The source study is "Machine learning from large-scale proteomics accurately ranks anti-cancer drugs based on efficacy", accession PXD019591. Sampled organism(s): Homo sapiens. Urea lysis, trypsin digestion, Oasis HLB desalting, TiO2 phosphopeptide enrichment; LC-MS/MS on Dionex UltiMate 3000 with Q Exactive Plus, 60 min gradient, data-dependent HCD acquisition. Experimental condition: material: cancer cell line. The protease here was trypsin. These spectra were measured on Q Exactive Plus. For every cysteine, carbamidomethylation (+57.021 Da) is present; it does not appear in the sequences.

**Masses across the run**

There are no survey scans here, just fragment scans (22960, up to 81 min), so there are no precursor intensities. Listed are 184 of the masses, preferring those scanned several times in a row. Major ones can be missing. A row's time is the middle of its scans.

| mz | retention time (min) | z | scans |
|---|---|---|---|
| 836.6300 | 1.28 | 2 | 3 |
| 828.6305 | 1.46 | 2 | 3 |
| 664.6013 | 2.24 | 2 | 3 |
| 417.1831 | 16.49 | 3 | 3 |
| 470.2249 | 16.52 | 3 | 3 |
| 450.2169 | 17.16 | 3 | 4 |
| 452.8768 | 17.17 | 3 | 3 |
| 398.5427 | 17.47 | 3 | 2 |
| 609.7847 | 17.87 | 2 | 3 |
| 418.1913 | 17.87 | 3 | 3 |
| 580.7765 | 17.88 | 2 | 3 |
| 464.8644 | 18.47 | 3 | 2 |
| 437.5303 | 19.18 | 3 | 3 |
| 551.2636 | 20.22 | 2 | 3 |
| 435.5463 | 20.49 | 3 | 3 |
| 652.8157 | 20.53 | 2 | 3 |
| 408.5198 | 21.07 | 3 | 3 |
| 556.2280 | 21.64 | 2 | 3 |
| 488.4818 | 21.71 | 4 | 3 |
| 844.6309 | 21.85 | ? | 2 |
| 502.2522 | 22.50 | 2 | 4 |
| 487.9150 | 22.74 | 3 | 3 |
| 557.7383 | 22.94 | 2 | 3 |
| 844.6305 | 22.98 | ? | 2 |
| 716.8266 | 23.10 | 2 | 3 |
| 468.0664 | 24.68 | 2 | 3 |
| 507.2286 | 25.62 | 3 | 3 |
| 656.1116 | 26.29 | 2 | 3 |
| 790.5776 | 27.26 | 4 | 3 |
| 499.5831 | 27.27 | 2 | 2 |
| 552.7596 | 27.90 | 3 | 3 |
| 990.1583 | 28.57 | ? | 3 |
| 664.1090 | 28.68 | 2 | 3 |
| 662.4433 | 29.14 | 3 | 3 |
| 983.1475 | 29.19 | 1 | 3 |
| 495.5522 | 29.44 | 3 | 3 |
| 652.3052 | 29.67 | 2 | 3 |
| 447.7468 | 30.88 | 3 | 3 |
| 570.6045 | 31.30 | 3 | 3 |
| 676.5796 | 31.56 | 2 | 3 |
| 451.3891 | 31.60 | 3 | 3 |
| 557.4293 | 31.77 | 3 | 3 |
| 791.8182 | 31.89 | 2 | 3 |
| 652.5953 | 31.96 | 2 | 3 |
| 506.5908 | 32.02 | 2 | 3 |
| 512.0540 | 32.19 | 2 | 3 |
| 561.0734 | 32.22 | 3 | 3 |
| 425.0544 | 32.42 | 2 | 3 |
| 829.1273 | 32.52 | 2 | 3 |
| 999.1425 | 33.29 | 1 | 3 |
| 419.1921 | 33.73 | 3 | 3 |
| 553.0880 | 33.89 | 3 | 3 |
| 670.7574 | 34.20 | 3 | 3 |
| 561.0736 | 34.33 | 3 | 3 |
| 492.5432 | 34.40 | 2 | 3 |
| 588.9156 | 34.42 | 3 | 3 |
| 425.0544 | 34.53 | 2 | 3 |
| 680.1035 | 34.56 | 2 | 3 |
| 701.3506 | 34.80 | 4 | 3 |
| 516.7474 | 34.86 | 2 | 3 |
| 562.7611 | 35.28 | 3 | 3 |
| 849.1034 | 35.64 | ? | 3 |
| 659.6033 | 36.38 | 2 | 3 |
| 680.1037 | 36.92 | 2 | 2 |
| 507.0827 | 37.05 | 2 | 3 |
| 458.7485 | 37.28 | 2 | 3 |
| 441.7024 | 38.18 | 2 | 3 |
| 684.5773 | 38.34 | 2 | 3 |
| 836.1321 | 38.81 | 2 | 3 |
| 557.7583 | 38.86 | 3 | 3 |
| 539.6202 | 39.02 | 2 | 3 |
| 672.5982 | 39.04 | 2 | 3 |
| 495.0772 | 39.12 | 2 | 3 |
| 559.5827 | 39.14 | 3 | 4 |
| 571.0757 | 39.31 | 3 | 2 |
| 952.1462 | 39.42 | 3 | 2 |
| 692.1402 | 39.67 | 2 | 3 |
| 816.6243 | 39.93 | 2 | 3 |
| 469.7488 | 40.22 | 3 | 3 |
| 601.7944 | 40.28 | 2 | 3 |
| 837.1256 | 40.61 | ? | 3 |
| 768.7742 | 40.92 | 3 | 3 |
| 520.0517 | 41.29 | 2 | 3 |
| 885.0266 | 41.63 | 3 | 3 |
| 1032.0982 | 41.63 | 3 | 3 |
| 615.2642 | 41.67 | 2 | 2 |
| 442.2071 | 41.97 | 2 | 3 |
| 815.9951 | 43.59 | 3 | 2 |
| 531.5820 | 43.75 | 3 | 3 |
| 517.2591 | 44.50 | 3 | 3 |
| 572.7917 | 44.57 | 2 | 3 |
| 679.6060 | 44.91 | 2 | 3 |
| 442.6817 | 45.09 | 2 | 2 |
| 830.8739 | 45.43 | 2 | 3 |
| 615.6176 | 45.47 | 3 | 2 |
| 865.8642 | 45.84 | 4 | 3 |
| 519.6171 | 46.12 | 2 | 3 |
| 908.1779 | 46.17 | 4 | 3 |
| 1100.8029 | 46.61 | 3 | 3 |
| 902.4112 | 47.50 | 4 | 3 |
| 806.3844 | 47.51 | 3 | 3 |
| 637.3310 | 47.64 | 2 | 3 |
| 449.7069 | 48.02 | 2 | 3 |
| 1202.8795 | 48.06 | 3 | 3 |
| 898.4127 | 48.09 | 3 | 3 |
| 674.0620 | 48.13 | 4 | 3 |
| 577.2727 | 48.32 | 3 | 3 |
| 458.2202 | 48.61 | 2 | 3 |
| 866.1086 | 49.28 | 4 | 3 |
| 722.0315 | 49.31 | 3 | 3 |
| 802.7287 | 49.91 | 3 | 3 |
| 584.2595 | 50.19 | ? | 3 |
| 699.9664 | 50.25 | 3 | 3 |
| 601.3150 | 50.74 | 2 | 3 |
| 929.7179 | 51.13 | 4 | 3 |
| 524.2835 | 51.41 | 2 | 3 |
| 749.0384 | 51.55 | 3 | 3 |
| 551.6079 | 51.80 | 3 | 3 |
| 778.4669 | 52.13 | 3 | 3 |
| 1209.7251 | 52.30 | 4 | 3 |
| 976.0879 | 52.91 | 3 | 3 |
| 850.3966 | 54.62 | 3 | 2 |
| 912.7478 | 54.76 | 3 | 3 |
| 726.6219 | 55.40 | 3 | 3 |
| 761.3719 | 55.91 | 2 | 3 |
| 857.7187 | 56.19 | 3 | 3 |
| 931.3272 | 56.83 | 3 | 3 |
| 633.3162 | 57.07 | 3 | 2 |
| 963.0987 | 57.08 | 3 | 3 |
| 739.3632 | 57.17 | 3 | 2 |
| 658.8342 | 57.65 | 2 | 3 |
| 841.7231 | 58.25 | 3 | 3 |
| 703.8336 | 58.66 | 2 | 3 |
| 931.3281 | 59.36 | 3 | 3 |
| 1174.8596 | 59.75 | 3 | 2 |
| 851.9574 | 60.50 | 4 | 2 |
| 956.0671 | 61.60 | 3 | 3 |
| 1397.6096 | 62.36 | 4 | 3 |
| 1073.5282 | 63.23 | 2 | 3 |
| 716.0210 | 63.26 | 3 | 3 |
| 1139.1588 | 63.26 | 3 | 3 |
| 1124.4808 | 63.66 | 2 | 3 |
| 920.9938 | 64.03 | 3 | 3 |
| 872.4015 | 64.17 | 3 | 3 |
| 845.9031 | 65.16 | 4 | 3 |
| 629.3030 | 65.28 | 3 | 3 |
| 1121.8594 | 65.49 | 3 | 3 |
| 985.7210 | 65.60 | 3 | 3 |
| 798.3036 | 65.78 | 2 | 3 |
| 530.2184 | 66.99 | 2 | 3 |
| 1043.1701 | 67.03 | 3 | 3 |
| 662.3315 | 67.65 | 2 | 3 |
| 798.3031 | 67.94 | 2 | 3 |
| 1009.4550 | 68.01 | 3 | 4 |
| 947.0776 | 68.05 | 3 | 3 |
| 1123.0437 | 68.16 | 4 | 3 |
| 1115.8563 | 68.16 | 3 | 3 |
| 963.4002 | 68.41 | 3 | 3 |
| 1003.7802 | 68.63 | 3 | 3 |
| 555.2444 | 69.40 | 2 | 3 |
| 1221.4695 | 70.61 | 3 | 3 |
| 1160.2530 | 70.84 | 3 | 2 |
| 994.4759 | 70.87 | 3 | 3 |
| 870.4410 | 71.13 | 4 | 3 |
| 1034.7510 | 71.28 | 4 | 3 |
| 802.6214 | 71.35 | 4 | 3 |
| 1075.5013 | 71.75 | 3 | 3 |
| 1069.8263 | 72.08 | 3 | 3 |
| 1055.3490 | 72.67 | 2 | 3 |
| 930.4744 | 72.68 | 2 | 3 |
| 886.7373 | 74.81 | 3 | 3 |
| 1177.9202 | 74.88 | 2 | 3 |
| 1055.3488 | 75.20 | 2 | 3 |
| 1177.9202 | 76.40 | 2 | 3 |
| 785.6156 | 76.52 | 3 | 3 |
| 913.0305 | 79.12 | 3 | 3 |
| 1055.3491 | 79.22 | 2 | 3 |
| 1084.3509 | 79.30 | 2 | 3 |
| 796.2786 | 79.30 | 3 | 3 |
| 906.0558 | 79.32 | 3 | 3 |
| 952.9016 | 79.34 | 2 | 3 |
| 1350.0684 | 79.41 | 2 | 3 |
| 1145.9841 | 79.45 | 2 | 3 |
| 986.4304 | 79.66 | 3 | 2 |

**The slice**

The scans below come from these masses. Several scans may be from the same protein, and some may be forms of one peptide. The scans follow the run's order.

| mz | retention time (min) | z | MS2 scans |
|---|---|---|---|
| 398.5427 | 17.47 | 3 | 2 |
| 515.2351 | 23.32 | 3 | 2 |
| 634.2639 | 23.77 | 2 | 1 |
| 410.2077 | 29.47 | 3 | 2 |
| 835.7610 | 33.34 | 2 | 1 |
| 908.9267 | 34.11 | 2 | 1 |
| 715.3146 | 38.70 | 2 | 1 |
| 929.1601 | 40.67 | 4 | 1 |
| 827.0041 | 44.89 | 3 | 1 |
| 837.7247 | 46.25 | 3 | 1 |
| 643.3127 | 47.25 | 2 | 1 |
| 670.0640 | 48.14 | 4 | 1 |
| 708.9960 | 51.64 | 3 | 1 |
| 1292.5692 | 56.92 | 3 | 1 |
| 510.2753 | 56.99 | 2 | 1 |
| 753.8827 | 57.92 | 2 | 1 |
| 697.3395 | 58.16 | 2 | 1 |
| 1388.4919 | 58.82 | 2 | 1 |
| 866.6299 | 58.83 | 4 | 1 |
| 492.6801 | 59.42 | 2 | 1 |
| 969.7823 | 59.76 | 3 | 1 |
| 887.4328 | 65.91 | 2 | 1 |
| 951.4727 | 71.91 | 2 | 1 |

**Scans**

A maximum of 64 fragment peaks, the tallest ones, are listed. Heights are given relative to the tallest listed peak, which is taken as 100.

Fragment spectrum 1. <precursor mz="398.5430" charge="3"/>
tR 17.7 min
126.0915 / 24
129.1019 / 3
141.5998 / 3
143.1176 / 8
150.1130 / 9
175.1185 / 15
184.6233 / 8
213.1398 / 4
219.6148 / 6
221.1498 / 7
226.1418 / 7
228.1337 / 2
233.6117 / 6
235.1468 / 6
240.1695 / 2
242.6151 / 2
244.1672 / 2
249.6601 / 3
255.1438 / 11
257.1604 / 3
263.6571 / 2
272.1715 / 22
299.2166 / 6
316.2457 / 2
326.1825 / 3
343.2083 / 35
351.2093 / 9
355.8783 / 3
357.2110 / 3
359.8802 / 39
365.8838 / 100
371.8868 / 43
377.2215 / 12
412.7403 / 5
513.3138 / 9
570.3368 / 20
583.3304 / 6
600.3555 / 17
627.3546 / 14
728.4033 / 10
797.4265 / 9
Best match: unknown

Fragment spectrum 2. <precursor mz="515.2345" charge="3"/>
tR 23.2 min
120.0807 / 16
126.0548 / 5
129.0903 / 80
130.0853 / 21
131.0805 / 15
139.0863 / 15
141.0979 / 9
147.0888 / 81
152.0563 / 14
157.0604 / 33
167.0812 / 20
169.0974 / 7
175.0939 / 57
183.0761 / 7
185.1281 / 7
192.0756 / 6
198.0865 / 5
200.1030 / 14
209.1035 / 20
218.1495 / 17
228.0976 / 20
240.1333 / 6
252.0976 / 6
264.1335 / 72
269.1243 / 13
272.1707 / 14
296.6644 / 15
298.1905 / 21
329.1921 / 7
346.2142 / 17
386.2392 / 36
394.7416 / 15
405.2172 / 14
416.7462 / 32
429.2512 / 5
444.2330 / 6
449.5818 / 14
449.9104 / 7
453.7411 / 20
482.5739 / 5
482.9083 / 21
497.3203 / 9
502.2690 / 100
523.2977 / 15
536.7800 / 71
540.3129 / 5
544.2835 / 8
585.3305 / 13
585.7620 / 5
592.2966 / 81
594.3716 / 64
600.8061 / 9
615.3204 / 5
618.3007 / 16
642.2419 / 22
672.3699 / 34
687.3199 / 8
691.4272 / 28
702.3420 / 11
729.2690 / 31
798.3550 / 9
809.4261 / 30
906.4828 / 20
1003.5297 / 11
Best match: SSAQS[Phospho]PPHSAGAPAAK (very high)
Peaks accounted for:
m/z 218.1495: y(2)
m/z 386.2392: y(4)
m/z 585.3305: y(7)
m/z 672.3699: y(8)
m/z 809.4261: y(9)
m/z 405.2172: y(9)++
m/z 906.4828: y(10)
m/z 453.7411: y(10)++
m/z 1003.5297: y(11)
m/z 502.2690: y(11)++
m/z 585.7620: y(12)++
m/z 130.0853: y(1)-NH3
m/z 536.7800: y(12)-H3PO4++
m/z 600.8061: y(13)-H3PO4++
m/z 157.0604: b(2)-H2O
m/z 228.0976: b(3)-H2O
m/z 482.5739: precursor-H3PO4+++
m/z 200.1030: AGA internal
m/z 240.1333: APA internal

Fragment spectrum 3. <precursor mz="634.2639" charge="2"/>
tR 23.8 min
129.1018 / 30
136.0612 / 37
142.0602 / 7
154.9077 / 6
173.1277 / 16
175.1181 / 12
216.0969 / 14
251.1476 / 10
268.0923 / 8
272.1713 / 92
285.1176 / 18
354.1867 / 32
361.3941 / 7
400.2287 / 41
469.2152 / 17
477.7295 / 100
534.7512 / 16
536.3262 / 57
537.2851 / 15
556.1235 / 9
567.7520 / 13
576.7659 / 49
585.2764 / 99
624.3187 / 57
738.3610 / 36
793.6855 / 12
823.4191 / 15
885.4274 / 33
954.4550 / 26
Best match: TNS[Phospho]FNSHQPR (very high)
Peaks accounted for:
m/z 175.1181: y(1)
m/z 272.1713: y(2)
m/z 400.2287: y(3)
m/z 537.2851: y(4)
m/z 624.3187: y(5)
m/z 738.3610: y(6)
m/z 885.4274: y(7)
m/z 216.0969: b(2)
m/z 954.4550: y(8)-H3PO4
m/z 477.7295: y(8)-H3PO4++
m/z 534.7512: y(9)-H3PO4++
m/z 285.1176: b(3)-H3PO4
m/z 585.2764: precursor-H3PO4++

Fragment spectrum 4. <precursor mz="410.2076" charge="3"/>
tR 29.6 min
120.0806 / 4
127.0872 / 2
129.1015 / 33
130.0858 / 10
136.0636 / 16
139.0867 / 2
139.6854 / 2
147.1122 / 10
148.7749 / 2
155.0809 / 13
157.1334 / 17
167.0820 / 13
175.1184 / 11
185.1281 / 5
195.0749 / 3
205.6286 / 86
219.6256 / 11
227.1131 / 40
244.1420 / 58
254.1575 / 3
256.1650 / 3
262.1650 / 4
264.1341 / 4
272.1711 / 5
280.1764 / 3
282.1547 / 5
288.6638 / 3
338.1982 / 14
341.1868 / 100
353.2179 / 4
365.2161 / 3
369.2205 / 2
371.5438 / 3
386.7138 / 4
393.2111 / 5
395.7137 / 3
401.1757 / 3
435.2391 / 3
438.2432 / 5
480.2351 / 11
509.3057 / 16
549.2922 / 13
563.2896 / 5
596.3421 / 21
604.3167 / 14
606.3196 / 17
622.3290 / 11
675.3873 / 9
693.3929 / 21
Best match: SRPPPSVS[Phospho]PPK (very high)
Peaks accounted for:
m/z 147.1122: y(1)
m/z 244.1420: b(2)
m/z 341.1868: b(3)
m/z 438.2432: b(4)
m/z 219.6256: b(4)++
m/z 622.3290: b(6)
m/z 129.1015: y(1)-H2O
m/z 130.0858: y(1)-NH3
m/z 509.3057: y(5)-H3PO4
m/z 596.3421: y(6)-H3PO4
m/z 693.3929: y(7)-H3PO4
m/z 227.1131: b(2)-NH3
m/z 604.3167: b(6)-H2O
m/z 395.7137: b(8)-H3PO4++
m/z 254.1575: RP internal

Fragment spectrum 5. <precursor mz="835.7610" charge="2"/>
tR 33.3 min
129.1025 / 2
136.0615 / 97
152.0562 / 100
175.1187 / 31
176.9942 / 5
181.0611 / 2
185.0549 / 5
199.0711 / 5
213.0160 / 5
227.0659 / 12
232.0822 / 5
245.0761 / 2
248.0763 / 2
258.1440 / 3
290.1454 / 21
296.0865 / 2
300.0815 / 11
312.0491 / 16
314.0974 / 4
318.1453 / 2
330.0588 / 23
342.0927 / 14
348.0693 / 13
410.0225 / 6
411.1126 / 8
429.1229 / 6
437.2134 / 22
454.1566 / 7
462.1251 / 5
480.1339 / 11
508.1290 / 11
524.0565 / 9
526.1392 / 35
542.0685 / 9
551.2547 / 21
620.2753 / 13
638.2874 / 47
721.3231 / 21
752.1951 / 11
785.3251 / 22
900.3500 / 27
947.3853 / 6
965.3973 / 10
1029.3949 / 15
Best match: EDDS[Phospho]DEDM[Oxidation]SNFDR (very high)
Peaks accounted for:
m/z 175.1187: y(1)
m/z 290.1454: y(2)
m/z 437.2134: y(3)
m/z 551.2547: y(4)
m/z 638.2874: y(5)
m/z 785.3251: y(6)
m/z 900.3500: y(7)
m/z 1029.3949: y(8)
m/z 245.0761: b(2)
m/z 620.2753: y(5)-H2O
m/z 721.3231: y(6)-CH4SO
m/z 965.3973: y(8)-CH4SO
m/z 227.0659: b(2)-H2O
m/z 342.0927: b(3)-H2O
m/z 429.1229: b(4)-H3PO4

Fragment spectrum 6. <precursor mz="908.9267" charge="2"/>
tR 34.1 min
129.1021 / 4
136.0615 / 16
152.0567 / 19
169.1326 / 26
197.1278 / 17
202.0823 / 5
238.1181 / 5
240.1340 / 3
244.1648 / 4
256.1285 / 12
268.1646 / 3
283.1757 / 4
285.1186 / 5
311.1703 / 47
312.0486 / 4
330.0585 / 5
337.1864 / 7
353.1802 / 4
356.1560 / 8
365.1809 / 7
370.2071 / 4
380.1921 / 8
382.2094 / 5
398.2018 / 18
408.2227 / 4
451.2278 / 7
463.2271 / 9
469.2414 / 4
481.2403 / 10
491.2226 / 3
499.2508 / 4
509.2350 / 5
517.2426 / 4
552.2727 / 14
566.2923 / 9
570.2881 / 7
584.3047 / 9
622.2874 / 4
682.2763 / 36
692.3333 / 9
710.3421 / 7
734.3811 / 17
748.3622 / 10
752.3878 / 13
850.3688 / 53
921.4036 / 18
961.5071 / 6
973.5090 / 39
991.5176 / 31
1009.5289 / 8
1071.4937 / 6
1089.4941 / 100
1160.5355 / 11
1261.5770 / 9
Best match: SAPVNSTAPAAPAPSSS[Phospho]PK (moderate) or SAPVNSTAPAAPAPSS[Phospho]SPK (very low) or SAPVNSTAPAAPAPS[Phospho]SSPK (very low)
Too few site-determining ions to place the modification firmly.
Peaks accounted for, assuming the first:
m/z 244.1648: y(2)
m/z 682.2763: y(6)
m/z 850.3688: y(8)
m/z 921.4036: y(9)
m/z 1089.4941: y(11)
m/z 1160.5355: y(12)
m/z 1261.5770: y(13)
m/z 256.1285: b(3)
m/z 469.2414: b(5)
m/z 129.1021: y(1)-H2O
m/z 584.3047: y(6)-H3PO4
m/z 752.3878: y(8)-H3PO4
m/z 991.5176: y(11)-H3PO4
m/z 1071.4937: y(11)-H2O
m/z 622.2874: y(13)-H2O++
m/z 238.1181: b(3)-H2O
m/z 337.1864: b(4)-H2O
m/z 451.2278: b(5)-H2O
m/z 710.3421: b(8)-H2O
m/z 169.1326: PV-CO internal
m/z 197.1278: PV internal
m/z 202.0823: NS internal
m/z 240.1340: APA internal
m/z 268.1646: APV internal
m/z 311.1703: PVN internal
m/z 353.1802: PAPS internal
m/z 382.2094: APVN internal
m/z 398.2018: PVNS internal
m/z 408.2227: PAAPA internal
m/z 499.2508: PVNST internal
m/z 570.2881: PVNSTA internal

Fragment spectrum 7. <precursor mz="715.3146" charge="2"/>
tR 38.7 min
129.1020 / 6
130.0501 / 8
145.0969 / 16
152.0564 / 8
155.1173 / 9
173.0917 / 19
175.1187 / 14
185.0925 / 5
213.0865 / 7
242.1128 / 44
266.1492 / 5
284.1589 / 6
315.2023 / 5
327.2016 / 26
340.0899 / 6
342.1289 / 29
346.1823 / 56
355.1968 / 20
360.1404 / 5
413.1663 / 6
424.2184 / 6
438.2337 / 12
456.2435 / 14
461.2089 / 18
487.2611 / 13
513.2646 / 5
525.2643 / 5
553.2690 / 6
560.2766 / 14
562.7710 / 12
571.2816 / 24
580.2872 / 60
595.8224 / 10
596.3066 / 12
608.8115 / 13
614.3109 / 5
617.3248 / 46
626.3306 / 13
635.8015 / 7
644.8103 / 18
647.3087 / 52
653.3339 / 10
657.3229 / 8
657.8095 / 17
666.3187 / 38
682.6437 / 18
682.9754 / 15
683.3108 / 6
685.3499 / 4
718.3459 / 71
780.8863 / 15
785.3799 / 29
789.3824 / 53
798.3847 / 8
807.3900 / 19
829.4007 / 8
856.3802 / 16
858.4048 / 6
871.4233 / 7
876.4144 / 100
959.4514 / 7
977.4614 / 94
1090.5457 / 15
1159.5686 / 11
Best match: TAS[Phospho]LTSAASVDGNR (high)
Peaks accounted for:
m/z 175.1187: y(1)
m/z 346.1823: y(3)
m/z 461.2089: y(4)
m/z 560.2766: y(5)
m/z 647.3087: y(6)
m/z 718.3459: y(7)
m/z 789.3824: y(8)
m/z 876.4144: y(9)
m/z 977.4614: y(10)
m/z 1090.5457: y(11)
m/z 173.0917: b(2)
m/z 340.0899: b(3)
m/z 858.4048: y(9)-H2O
m/z 959.4514: y(10)-H2O
m/z 1159.5686: y(12)-H3PO4
m/z 580.2872: y(12)-H3PO4++
m/z 242.1128: b(3)-H3PO4
m/z 355.1968: b(4)-H3PO4
m/z 456.2435: b(5)-H3PO4
m/z 614.3109: b(7)-H3PO4
m/z 685.3499: b(8)-H3PO4
m/z 145.0969: a(2)

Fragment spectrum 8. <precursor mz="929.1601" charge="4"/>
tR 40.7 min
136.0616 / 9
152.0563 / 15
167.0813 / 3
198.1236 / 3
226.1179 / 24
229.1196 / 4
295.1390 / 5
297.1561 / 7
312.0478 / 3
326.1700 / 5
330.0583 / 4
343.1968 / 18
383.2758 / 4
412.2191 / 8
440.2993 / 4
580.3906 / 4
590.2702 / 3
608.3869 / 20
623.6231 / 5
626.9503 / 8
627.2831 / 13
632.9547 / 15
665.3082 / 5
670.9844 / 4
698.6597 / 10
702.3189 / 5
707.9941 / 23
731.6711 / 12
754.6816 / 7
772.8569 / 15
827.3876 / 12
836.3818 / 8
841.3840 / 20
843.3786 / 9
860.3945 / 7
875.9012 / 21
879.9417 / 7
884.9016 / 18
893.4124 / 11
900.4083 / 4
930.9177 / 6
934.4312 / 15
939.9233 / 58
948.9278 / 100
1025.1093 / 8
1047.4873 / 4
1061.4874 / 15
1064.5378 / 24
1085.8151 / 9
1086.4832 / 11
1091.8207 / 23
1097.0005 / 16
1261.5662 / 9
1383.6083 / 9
Best match: RLLGPAPEDDGGHNDHSQPQASQDQDSHTLS[Phospho]PQV (moderate) or RLLGPAPEDDGGHNDHSQPQASQDQDS[Phospho]HTLSPQV (very low) or RLLGPAPEDDGGHNDHSQPQASQDQDSHT[Phospho]LSPQV (very low)
Too few site-determining ions to place the modification firmly.
Peaks accounted for, assuming the first:
m/z 343.1968: y(3)
m/z 383.2758: b(3)
m/z 440.2993: b(4)
m/z 608.3869: b(6)
m/z 1064.5378: b(10)
m/z 772.8569: b(15)++
m/z 841.3840: b(16)++
m/z 884.9016: b(17)++
m/z 590.2702: b(17)+++
m/z 948.9278: b(18)++
m/z 632.9547: b(18)+++
m/z 665.3082: b(19)+++
m/z 1061.4874: b(20)++
m/z 707.9941: b(20)+++
m/z 1097.0005: b(21)++
m/z 731.6711: b(21)+++
m/z 1383.6083: b(26)++
m/z 229.1196: y(2)-NH3
m/z 326.1700: y(3)-NH3
m/z 412.2191: y(4)-H3PO4
m/z 843.3786: y(7)-H2O
m/z 860.3945: y(16)-H3PO4++
m/z 875.9012: b(17)-H2O++
m/z 939.9233: b(18)-H2O++
m/z 580.3906: a(6)
m/z 198.1236: QP-CO internal
m/z 226.1179: QP internal
m/z 297.1561: PQA internal

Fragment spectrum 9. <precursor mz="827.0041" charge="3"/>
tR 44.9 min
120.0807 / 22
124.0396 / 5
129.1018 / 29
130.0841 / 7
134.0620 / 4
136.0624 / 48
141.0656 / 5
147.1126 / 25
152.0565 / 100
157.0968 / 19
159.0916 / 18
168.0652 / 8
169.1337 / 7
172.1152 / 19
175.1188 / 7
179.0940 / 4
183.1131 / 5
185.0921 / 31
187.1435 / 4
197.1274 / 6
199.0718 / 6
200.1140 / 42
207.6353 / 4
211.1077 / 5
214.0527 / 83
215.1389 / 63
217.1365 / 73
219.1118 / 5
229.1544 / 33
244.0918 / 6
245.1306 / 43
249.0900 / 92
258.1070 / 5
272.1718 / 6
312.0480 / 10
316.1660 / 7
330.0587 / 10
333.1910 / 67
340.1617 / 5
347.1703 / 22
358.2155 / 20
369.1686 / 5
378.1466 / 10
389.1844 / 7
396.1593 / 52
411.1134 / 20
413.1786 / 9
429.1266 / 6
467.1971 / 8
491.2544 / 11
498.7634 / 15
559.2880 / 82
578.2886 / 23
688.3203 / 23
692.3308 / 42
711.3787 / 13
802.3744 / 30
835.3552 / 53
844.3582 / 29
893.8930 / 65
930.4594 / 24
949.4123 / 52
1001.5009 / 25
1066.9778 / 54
Best match: TM[Oxidation]FAQVES[Phospho]DDEEAKNEPEWK (very high)
Peaks accounted for:
m/z 147.1126: y(1)
m/z 333.1910: y(2)
m/z 559.2880: y(4)
m/z 688.3203: y(5)
m/z 802.3744: y(6)
m/z 930.4594: y(7)
m/z 1001.5009: y(8)
m/z 249.0900: b(2)
m/z 396.1593: b(3)
m/z 467.1971: b(4)
m/z 129.1018: y(1)-H2O
m/z 130.0841: y(1)-NH3
m/z 316.1660: y(2)-NH3
m/z 844.3582: y(14)-H3PO4++
m/z 893.8930: y(15)-H3PO4++
m/z 1066.9778: y(18)-H3PO4++
m/z 185.0921: b(2)-CH4SO
m/z 378.1466: b(3)-H2O
m/z 347.1703: FAQ internal
m/z 413.1786: PEW internal
m/z 120.0807: immonium F
m/z 159.0916: immonium W

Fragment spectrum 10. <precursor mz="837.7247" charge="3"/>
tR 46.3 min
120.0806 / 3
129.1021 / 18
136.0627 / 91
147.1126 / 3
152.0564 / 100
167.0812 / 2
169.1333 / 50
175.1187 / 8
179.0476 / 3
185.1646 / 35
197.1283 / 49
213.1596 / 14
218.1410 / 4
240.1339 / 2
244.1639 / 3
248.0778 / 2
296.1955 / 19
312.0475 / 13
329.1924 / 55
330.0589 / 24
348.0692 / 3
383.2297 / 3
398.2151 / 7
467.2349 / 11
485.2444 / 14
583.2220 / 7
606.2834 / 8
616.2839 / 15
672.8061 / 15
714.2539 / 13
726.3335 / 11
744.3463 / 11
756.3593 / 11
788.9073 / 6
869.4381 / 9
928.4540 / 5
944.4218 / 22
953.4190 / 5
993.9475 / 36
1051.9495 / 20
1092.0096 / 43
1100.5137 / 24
Best match: IVPVVSQSECKEEALQMSS[Phospho]PGR (high)
Peaks accounted for:
m/z 175.1187: y(1)
m/z 329.1924: y(3)
m/z 583.2220: y(5)
m/z 1051.9495: y(18)++
m/z 213.1596: b(2)
m/z 398.2151: y(4)-H3PO4
m/z 485.2444: y(5)-H3PO4
m/z 616.2839: y(6)-H3PO4
m/z 744.3463: y(7)-H3PO4
m/z 953.4190: y(17)-H3PO4++
m/z 185.1646: a(2)
m/z 296.1955: VPV internal
m/z 383.2297: PVVS internal

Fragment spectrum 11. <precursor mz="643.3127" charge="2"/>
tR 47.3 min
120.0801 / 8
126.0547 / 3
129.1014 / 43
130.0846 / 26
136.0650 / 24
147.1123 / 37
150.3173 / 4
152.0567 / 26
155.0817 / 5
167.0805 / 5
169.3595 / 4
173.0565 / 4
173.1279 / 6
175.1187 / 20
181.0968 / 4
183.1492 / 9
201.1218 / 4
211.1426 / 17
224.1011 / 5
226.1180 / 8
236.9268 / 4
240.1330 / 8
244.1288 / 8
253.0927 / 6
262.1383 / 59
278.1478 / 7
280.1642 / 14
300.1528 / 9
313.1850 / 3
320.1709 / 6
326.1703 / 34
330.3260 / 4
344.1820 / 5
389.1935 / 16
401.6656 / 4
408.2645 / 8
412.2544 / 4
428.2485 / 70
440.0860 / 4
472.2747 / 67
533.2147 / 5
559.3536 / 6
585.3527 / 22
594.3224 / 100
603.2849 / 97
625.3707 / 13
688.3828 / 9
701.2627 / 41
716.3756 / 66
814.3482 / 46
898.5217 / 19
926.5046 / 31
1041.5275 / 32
Best match: RYS[Phospho]VDIPLDK (very high)
Peaks accounted for:
m/z 147.1123: y(1)
m/z 262.1383: y(2)
m/z 472.2747: y(4)
m/z 585.3527: y(5)
m/z 320.1709: b(2)
m/z 701.2627: b(5)
m/z 814.3482: b(6)
m/z 129.1014: y(1)-H2O
m/z 130.0846: y(1)-NH3
m/z 244.1288: y(2)-H2O
m/z 389.1935: b(3)-H3PO4
m/z 603.2849: b(5)-H3PO4
m/z 716.3756: b(6)-H3PO4
m/z 926.5046: b(8)-H3PO4
m/z 1041.5275: b(9)-H3PO4
m/z 594.3224: precursor-H3PO4++
m/z 183.1492: IP-CO internal
m/z 211.1426: IP internal
m/z 326.1703: DIP internal

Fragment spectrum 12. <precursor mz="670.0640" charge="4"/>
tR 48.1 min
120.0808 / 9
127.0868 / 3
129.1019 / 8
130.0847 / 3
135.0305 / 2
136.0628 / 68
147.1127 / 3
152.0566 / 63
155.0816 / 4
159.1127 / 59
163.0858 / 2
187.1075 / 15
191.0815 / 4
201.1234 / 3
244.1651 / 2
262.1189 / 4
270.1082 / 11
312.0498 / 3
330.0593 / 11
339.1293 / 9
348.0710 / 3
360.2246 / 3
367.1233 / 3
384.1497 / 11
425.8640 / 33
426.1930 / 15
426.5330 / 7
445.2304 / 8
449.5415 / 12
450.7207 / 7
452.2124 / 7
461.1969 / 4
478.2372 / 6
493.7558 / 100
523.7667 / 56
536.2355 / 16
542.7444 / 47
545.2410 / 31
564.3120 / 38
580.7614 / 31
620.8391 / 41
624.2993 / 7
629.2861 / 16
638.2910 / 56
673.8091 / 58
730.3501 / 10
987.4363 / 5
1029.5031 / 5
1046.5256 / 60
Best match: no confident match

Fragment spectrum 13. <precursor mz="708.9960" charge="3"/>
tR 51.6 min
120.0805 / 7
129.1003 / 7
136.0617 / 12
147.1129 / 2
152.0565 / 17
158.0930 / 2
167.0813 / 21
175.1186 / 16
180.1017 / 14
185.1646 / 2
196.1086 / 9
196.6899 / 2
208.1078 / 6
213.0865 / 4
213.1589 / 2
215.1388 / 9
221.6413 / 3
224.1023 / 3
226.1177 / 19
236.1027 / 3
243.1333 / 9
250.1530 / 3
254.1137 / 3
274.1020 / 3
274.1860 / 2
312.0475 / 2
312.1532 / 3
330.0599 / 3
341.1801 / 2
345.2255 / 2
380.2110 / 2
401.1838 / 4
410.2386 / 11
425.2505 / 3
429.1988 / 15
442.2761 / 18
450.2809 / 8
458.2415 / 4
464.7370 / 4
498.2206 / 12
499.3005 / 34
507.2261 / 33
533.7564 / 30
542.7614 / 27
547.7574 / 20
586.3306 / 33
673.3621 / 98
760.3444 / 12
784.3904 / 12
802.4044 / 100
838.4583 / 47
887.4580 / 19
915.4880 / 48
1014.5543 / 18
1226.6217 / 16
Best match: SS[Phospho]PPLRT[Phospho]PDVLESSGPAVR (moderate) or S[Phospho]SPPLRT[Phospho]PDVLESSGPAVR (very low)
Too few site-determining ions to place the modification firmly.
Peaks accounted for, assuming the first:
m/z 175.1186: y(1)
m/z 274.1860: y(2)
m/z 345.2255: y(3)
m/z 442.2761: y(4)
m/z 221.6413: y(4)++
m/z 499.3005: y(5)
m/z 250.1530: y(5)++
m/z 586.3306: y(6)
m/z 673.3621: y(7)
m/z 802.4044: y(8)
m/z 915.4880: y(9)
m/z 458.2415: y(9)++
m/z 1014.5543: y(10)
m/z 1226.6217: y(12)
m/z 887.4580: y(16)++
m/z 158.0930: y(1)-NH3
m/z 425.2505: y(4)-NH3
m/z 784.3904: y(8)-H2O
m/z 838.4583: y(16)-H3PO4++
m/z 254.1137: b(3)-H3PO4
m/z 401.1838: b(7)-H3PO4++
m/z 507.2261: b(9)-H3PO4++
m/z 185.1646: VL-CO internal
m/z 213.0865: PD internal
m/z 213.1589: VL internal
m/z 215.1388: LE-CO internal
m/z 226.1177: GPA internal
m/z 243.1333: LE internal
m/z 312.1532: PDV internal

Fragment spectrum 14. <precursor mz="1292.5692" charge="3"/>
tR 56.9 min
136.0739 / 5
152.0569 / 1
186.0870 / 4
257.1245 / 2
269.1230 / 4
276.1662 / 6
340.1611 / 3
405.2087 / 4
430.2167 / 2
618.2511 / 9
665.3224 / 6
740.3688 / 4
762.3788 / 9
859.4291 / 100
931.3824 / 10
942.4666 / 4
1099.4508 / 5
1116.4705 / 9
Best match: GQPGNAYDGAGQPSAAYLSMSQGAVANANST[Phospho]PPPYERT (low) or GQPGNAYDGAGQPSAAYLSMSQGAVANANS[Phospho]TPPPYERT (very low) or GQPGNAYDGAGQPSAAYLSMS[Phospho]QGAVANANSTPPPYERT (very low) or GQPGNAYDGAGQPS[Phospho]AAYLSMSQGAVANANSTPPPYERT (very low)
Too few site-determining ions to place the modification firmly.
Peaks accounted for, assuming the first:
m/z 276.1662: y(2)
m/z 405.2087: y(3)
m/z 665.3224: y(5)
m/z 762.3788: y(6)
m/z 859.4291: y(7)
m/z 430.2167: y(7)++
m/z 186.0870: b(2)
m/z 340.1611: b(4)
m/z 931.3824: b(10)
m/z 1116.4705: b(12)
m/z 942.4666: y(8)-H3PO4
m/z 1099.4508: b(12)-NH3
m/z 257.1245: AGQ internal
m/z 269.1230: PGN internal
m/z 618.2511: PGNAYD internal
m/z 740.3688: PPPYER internal
m/z 136.0739: immonium Y

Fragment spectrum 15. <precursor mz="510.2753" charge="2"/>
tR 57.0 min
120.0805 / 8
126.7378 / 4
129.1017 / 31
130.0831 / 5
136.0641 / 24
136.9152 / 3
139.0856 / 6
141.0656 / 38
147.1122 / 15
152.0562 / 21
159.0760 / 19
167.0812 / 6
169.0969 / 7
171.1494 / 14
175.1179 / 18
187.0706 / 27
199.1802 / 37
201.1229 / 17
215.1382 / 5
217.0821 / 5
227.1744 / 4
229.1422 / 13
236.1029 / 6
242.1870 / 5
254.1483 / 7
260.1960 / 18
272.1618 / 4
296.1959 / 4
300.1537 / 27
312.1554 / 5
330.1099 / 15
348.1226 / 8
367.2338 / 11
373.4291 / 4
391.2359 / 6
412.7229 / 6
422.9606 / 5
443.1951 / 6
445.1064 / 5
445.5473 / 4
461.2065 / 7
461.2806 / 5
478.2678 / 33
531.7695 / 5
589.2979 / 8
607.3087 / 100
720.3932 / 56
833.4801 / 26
Best match: ADILEMTVK (very high)
Peaks accounted for:
m/z 147.1122: y(1)
m/z 478.2678: y(4)
m/z 607.3087: y(5)
m/z 720.3932: y(6)
m/z 833.4801: y(7)
m/z 187.0706: b(2)
m/z 300.1537: b(3)
m/z 129.1017: y(1)-H2O
m/z 589.2979: y(5)-H2O
m/z 159.0760: a(2)
m/z 272.1618: a(3)
m/z 199.1802: IL-CO internal
m/z 201.1229: TV internal
m/z 227.1744: IL internal
m/z 461.2065: EMTV internal

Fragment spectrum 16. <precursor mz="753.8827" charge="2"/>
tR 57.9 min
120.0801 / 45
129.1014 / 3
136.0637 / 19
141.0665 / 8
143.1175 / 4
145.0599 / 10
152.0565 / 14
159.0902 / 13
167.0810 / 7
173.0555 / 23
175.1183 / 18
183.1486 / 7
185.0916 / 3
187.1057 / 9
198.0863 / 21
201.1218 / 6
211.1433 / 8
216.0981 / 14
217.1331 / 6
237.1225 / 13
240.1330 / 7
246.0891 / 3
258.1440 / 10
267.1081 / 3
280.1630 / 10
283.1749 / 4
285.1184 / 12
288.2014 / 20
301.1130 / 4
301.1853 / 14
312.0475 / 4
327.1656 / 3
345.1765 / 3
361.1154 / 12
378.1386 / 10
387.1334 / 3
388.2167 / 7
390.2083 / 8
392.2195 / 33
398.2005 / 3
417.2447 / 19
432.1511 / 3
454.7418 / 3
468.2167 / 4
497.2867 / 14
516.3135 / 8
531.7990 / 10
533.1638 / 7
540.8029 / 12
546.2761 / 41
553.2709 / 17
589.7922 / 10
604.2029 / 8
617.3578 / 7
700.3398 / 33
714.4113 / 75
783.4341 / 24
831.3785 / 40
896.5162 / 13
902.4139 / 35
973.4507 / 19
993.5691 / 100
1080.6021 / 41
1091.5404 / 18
Best match: ASGLSPLS[Phospho]PTVELR (very high)
Peaks accounted for:
m/z 175.1183: y(1)
m/z 288.2014: y(2)
m/z 417.2447: y(3)
m/z 516.3135: y(4)
m/z 617.3578: y(5)
m/z 714.4113: y(6)
m/z 1091.5404: y(9)
m/z 546.2761: y(9)++
m/z 589.7922: y(10)++
m/z 216.0981: b(3)
m/z 783.4341: y(7)-H3PO4
m/z 392.2195: y(7)-H3PO4++
m/z 896.5162: y(8)-H3PO4
m/z 993.5691: y(9)-H3PO4
m/z 497.2867: y(9)-H3PO4++
m/z 1080.6021: y(10)-H3PO4
m/z 540.8029: y(10)-H3PO4++
m/z 141.0665: b(2)-H2O
m/z 198.0863: b(3)-H2O
m/z 398.2005: b(5)-H2O
m/z 145.0599: SG internal
m/z 167.0810: SP-H2O internal
m/z 183.1486: PL-CO internal
m/z 185.0916: SP internal
m/z 201.1218: LS internal
m/z 211.1433: PL internal
m/z 240.1330: SGL-H2O internal
m/z 258.1440: SGL internal
m/z 345.1765: SGLS internal
m/z 378.1386: PLS[Phospho] internal

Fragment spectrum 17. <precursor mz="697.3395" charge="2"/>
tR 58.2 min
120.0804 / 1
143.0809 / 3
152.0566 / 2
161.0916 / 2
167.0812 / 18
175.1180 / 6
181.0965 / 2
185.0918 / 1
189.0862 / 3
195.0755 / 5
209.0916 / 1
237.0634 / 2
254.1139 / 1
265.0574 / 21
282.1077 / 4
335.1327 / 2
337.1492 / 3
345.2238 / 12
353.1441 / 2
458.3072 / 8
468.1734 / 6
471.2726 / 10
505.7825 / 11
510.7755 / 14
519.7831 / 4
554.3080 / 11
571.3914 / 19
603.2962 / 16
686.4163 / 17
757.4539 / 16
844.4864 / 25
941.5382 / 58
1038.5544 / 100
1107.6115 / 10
Best match: STPS[Phospho]PSADLLGLR (very high)
Peaks accounted for:
m/z 175.1180: y(1)
m/z 345.2238: y(3)
m/z 458.3072: y(4)
m/z 571.3914: y(5)
m/z 686.4163: y(6)
m/z 757.4539: y(7)
m/z 844.4864: y(8)
m/z 941.5382: y(9)
m/z 471.2726: y(9)++
m/z 603.2962: y(11)++
m/z 189.0862: b(2)
m/z 505.7825: y(10)-H3PO4++
m/z 1107.6115: y(11)-H3PO4
m/z 554.3080: y(11)-H3PO4++
m/z 161.0916: a(2)
m/z 167.0812: PS-H2O internal
m/z 185.0918: PS internal
m/z 237.0634: PS[Phospho]-CO internal
m/z 265.0574: PS[Phospho] internal

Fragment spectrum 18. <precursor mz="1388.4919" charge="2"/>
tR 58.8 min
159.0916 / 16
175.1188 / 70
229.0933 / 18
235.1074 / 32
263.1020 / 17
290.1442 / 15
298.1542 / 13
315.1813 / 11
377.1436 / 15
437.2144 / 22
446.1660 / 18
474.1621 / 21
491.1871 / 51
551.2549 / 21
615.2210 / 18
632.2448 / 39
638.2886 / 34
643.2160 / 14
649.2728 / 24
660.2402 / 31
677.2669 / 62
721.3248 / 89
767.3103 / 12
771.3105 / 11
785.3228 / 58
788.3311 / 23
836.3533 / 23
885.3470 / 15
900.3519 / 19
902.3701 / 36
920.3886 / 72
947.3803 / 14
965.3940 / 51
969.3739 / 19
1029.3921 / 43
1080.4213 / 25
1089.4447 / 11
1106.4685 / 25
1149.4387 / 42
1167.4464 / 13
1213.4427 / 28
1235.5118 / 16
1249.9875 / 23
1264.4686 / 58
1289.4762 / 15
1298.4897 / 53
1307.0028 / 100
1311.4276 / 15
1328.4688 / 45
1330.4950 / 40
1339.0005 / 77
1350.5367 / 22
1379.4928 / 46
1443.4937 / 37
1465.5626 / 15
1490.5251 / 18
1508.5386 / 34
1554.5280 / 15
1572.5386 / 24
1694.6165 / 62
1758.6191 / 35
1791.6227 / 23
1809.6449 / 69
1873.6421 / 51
Relative to scan 5, the neutral mass is about 1105.46 Da heavier. Recurring here: scan 5's y(1), y(2), y(3), y(4), y(5), y(6), y(7) and y(8). Shifted by that mass: that scan's b(2) to 1350.5367 (b(10) here).
Best match: DFNNWKDWEDDS[Phospho]DEDM[Oxidation]SNFDR (very high)
Peaks accounted for:
m/z 175.1188: y(1)
m/z 290.1442: y(2)
m/z 437.2144: y(3)
m/z 551.2549: y(4)
m/z 638.2886: y(5)
m/z 785.3228: y(6)
m/z 900.3519: y(7)
m/z 1029.3921: y(8)
m/z 1311.4276: y(10)
m/z 263.1020: b(2)
m/z 377.1436: b(3)
m/z 491.1871: b(4)
m/z 677.2669: b(5)
m/z 920.3886: b(7)
m/z 1106.4685: b(8)
m/z 1235.5118: b(9)
m/z 1350.5367: b(10)
m/z 1465.5626: b(11)
m/z 721.3248: y(6)-CH4SO
m/z 767.3103: y(6)-H2O
m/z 836.3533: y(7)-CH4SO
m/z 965.3940: y(8)-CH4SO
m/z 1080.4213: y(9)-CH4SO
m/z 1213.4427: y(10)-H3PO4
m/z 1328.4688: y(11)-H3PO4
m/z 1443.4937: y(12)-H3PO4
m/z 1572.5386: y(13)-H3PO4
m/z 1758.6191: y(14)-H3PO4
m/z 1873.6421: y(15)-H3PO4
m/z 474.1621: b(4)-NH3
m/z 660.2402: b(5)-NH3
m/z 788.3311: b(6)-NH3
m/z 902.3701: b(7)-H2O
m/z 1089.4447: b(8)-NH3
m/z 235.1074: a(2)
m/z 649.2728: a(5)
m/z 1379.4928: precursor-H2O++
m/z 229.0933: NN internal
m/z 315.1813: WK internal
m/z 159.0916: immonium W

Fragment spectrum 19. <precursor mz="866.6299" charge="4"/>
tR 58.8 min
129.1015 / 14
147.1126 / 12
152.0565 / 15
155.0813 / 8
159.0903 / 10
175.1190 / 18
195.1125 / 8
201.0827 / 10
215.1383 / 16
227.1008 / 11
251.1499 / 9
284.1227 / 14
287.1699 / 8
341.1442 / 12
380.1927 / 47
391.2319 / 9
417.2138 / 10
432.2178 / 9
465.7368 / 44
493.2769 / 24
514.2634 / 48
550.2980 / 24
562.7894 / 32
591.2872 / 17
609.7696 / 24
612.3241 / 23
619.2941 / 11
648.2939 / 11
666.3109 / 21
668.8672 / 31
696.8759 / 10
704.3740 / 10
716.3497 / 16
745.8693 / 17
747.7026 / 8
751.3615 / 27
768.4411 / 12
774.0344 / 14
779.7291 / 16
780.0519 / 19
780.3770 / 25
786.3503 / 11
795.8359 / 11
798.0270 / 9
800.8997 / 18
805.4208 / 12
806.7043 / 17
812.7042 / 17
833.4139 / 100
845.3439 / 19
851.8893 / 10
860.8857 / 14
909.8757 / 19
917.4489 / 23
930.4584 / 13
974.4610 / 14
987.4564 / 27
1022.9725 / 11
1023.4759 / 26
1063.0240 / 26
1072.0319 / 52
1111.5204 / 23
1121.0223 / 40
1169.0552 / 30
Best match: LEHLGPGEPPPVLLLQDDRHS[Phospho]TS[Phospho]S[Phospho]SEQER (very low) or LEHLGPGEPPPVLLLQDDRHS[Phospho]T[Phospho]SS[Phospho]SEQER (very low) or LEHLGPGEPPPVLLLQDDRHST[Phospho]S[Phospho]S[Phospho]SEQER (very low) or LEHLGPGEPPPVLLLQDDRHS[Phospho]T[Phospho]S[Phospho]SSEQER (very low)
Too few site-determining ions to place the modification firmly.
Peaks accounted for, assuming the first:
m/z 175.1190: y(1)
m/z 432.2178: y(3)
m/z 648.2939: y(5)
m/z 845.3439: y(20)+++
m/z 380.1927: b(3)
m/z 493.2769: b(4)
m/z 550.2980: b(5)
m/z 704.3740: b(7)
m/z 833.4139: b(8)
m/z 417.2138: b(8)++
m/z 930.4584: b(9)
m/z 465.7368: b(9)++
m/z 514.2634: b(10)++
m/z 562.7894: b(11)++
m/z 612.3241: b(12)++
m/z 668.8672: b(13)++
m/z 215.1383: a(2)
m/z 805.4208: a(8)
m/z 284.1227: PGE internal
m/z 341.1442: GPGE internal
m/z 391.2319: PPPV internal

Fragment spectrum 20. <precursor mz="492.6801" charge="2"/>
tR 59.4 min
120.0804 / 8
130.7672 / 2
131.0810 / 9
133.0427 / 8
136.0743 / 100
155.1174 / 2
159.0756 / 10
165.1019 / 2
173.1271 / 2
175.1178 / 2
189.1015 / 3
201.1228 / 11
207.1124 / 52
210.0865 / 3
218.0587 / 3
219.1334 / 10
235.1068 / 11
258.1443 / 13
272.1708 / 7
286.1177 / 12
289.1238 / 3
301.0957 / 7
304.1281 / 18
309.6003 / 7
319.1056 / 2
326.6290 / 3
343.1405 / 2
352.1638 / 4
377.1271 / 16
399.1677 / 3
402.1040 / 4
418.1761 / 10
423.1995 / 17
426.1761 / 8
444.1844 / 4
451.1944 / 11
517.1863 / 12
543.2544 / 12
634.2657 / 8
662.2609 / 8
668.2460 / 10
Best match: AYS[Phospho]FCGTV (very high)
Peaks accounted for:
m/z 219.1334: y(2)
m/z 235.1068: b(2)
m/z 402.1040: b(3)
m/z 201.1228: y(2)-H2O
m/z 258.1443: y(3)-H2O
m/z 418.1761: y(4)-H2O
m/z 304.1281: b(3)-H3PO4
m/z 451.1944: b(4)-H3PO4
m/z 668.2460: b(6)-H3PO4
m/z 207.1124: a(2)
m/z 131.0810: GT-CO internal
m/z 159.0756: GT internal
m/z 218.0587: CG internal
m/z 301.0957: CGT-H2O internal
m/z 319.1056: CGT internal
m/z 120.0804: immonium F
m/z 133.0427: immonium C(cam)
m/z 136.0743: immonium Y

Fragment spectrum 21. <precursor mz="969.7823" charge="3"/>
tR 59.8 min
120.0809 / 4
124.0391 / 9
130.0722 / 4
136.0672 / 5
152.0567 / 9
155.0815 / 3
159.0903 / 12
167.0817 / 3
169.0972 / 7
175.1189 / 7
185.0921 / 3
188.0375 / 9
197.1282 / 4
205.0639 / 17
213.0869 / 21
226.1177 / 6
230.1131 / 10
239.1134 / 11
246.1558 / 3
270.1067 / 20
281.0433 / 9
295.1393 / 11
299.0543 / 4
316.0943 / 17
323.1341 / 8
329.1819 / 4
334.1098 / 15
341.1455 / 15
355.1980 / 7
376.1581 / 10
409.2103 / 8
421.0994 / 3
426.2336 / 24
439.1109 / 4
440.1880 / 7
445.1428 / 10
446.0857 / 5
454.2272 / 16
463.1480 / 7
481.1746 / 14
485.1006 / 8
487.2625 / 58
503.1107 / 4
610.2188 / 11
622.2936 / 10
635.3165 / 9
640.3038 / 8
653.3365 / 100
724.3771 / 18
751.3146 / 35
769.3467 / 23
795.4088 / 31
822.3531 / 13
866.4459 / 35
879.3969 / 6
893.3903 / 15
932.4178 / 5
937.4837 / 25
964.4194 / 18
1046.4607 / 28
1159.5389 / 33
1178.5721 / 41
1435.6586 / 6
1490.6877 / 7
Best match: AGPDLPSLPSHALEDEGWAAAAPS[Phospho]PGSAR (high)
Peaks accounted for:
m/z 175.1189: y(1)
m/z 246.1558: y(2)
m/z 487.2625: y(5)
m/z 751.3146: y(7)
m/z 376.1581: y(7)++
m/z 822.3531: y(8)
m/z 893.3903: y(9)
m/z 964.4194: y(10)
m/z 226.1177: b(3)
m/z 341.1455: b(4)
m/z 454.2272: b(5)
m/z 653.3365: y(7)-H3PO4
m/z 724.3771: y(8)-H3PO4
m/z 795.4088: y(9)-H3PO4
m/z 866.4459: y(10)-H3PO4
m/z 937.4837: y(11)-H3PO4
m/z 1178.5721: y(24)-H3PO4++
m/z 323.1341: b(4)-H2O
m/z 426.2336: a(5)
m/z 155.0815: GP internal
m/z 167.0817: PS-H2O internal
m/z 169.0972: AP internal
m/z 185.0921: PS internal
m/z 213.0869: PD internal
m/z 270.1067: GPD internal
m/z 635.3165: PSHALE internal
m/z 159.0903: immonium W

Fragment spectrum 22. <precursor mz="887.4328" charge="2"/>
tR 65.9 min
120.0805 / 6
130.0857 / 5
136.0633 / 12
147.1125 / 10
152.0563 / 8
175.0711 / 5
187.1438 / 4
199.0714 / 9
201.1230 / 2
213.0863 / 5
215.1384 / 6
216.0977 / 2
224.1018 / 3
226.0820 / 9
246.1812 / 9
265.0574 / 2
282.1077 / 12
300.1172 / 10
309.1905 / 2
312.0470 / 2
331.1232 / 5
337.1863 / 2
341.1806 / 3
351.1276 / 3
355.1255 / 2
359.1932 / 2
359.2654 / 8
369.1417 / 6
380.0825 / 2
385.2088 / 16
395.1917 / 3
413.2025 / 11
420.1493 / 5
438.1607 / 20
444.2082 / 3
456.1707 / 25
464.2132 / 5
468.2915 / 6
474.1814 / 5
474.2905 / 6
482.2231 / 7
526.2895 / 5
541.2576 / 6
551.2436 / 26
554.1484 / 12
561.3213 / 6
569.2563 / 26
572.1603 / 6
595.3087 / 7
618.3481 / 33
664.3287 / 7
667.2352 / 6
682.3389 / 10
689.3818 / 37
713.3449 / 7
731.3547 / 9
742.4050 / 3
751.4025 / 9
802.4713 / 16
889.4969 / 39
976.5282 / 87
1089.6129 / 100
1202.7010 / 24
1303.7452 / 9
Best match: SSS[Phospho]ETILSSLAGSDIVK (high)
Peaks accounted for:
m/z 147.1125: y(1)
m/z 246.1812: y(2)
m/z 359.2654: y(3)
m/z 474.2905: y(4)
m/z 561.3213: y(5)
m/z 618.3481: y(6)
m/z 689.3818: y(7)
m/z 802.4713: y(8)
m/z 889.4969: y(9)
m/z 976.5282: y(10)
m/z 1089.6129: y(11)
m/z 1202.7010: y(12)
m/z 1303.7452: y(13)
m/z 175.0711: b(2)
m/z 572.1603: b(5)
m/z 130.0857: y(1)-NH3
m/z 751.4025: y(15)-H3PO4++
m/z 474.1814: b(5)-H3PO4
m/z 554.1484: b(5)-H2O
m/z 667.2352: b(6)-H2O
m/z 187.1438: TI-CO internal
m/z 201.1230: LS internal
m/z 215.1384: TI internal
m/z 216.0977: AGS internal
m/z 331.1232: AGSD internal
m/z 359.1932: SSLA internal

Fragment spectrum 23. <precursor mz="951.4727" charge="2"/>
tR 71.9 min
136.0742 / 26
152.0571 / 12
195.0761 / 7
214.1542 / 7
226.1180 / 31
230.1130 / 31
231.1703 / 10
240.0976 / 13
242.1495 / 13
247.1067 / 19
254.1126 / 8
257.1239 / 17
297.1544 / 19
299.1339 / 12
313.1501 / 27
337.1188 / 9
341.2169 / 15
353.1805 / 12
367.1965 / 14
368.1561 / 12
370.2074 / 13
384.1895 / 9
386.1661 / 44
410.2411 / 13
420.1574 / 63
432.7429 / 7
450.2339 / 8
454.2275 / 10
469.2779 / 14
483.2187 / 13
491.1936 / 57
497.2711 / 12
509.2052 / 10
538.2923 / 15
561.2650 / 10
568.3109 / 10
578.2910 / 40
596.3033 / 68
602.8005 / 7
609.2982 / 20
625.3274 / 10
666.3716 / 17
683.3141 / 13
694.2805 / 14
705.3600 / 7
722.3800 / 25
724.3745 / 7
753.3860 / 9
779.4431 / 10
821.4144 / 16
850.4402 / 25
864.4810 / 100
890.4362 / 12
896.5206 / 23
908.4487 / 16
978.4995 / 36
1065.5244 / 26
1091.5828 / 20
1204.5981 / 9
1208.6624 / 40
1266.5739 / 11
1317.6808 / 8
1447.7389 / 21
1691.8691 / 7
Best match: TQSS[Phospho]PLPQSPQALQQLV (moderate) or TQS[Phospho]SPLPQSPQALQQLV (very low)
Too few site-determining ions to place the modification firmly.
Peaks accounted for, assuming the first:
m/z 231.1703: y(2)
m/z 896.5206: y(8)
m/z 1208.6624: y(11)
m/z 230.1130: b(2)
m/z 694.2805: b(6)
m/z 341.2169: y(3)-H2O
m/z 469.2779: y(4)-H2O
m/z 299.1339: b(3)-H2O
m/z 386.1661: b(4)-H3PO4
m/z 483.2187: b(5)-H3PO4
m/z 596.3033: b(6)-H3PO4
m/z 821.4144: b(8)-H3PO4
m/z 908.4487: b(9)-H3PO4
m/z 1204.5981: b(12)-H3PO4
m/z 1317.6808: b(13)-H3PO4
m/z 297.1544: PQA internal
m/z 313.1501: PQS internal
m/z 370.2074: LQQ internal
m/z 384.1895: SPQA internal
m/z 410.2411: PQAL internal
m/z 609.2982: PQSPQA internal

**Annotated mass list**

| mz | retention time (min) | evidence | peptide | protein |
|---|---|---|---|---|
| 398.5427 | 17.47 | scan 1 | unassigned | - |
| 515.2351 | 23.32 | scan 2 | SSAQS[Phospho]PPHSAGAPAAK | KMT2C |
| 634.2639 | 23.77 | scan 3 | TNS[Phospho]FNSHQPR | LATS2 |
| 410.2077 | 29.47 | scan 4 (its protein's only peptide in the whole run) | SRPPPSVS[Phospho]PPK | KDM2B (rests on one peptide) |
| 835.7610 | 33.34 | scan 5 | EDDS[Phospho]DEDM[Oxidation]SNFDR | PTGES3 |
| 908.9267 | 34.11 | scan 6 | SAPVNSTAPAAPAPSSS[Phospho]PK (site uncertain) | ZNF592 |
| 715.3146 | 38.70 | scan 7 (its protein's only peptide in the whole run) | TAS[Phospho]LTSAASVDGNR | NDRG2 (rests on one peptide) |
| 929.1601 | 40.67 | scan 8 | RLLGPAPEDDGGHNDHSQPQASQDQDSHTLS[Phospho]PQV (site uncertain) | ZNF592 |
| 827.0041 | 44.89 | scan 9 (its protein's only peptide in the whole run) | TM[Oxidation]FAQVES[Phospho]DDEEAKNEPEWK | WDR70 (rests on one peptide) |
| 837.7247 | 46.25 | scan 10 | IVPVVSQSECKEEALQMSS[Phospho]PGR | ASXL2 |
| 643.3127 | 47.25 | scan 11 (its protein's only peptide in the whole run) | RYS[Phospho]VDIPLDK | RPL27 (rests on one peptide) |
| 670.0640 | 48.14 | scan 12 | unassigned | - |
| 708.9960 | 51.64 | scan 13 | SS[Phospho]PPLRT[Phospho]PDVLESSGPAVR (site uncertain) | RPS6KA4 |
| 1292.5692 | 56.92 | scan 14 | GQPGNAYDGAGQPSAAYLSMSQGAVANANST[Phospho]PPPYERT (uncertain) | RBM14, if the peptide is right |
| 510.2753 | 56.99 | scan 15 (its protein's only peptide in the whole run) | ADILEMTVK | HES1 (rests on one peptide) |
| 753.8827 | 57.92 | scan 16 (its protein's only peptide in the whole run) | ASGLSPLS[Phospho]PTVELR | CEP97 (rests on one peptide) |
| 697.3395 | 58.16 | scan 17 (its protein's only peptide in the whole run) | STPS[Phospho]PSADLLGLR | AP2A1 (rests on one peptide) |
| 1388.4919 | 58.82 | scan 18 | DFNNWKDWEDDS[Phospho]DEDM[Oxidation]SNFDR | PTGES3 |
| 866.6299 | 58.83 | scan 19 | LEHLGPGEPPPVLLLQDDRHS[Phospho]TS[Phospho]S[Phospho]SEQER (only a guess) | FES, if the peptide is right |
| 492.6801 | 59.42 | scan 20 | AYS[Phospho]FCGTV | RPS6KA1 (or a close relative) |
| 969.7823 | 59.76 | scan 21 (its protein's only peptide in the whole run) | AGPDLPSLPSHALEDEGWAAAAPS[Phospho]PGSAR | CDC42EP4 (rests on one peptide) |
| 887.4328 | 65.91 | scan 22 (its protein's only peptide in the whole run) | SSS[Phospho]ETILSSLAGSDIVK | CDR2 (rests on one peptide) |
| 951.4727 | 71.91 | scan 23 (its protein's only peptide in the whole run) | TQSS[Phospho]PLPQSPQALQQLV (site uncertain) | HDAC5 (rests on one peptide) |

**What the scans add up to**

- Scans 5 and 18: 2 peptides of Prostaglandin E synthase 3 (PTGES3, Q15185). These scans cover residues 102-122 of its 160 residues.
- Scans 6 and 8: 2 peptides of Zinc finger protein 592 (ZNF592, Q92610). These scans cover residues 664-682 and 1234-1267 of its 1267 residues.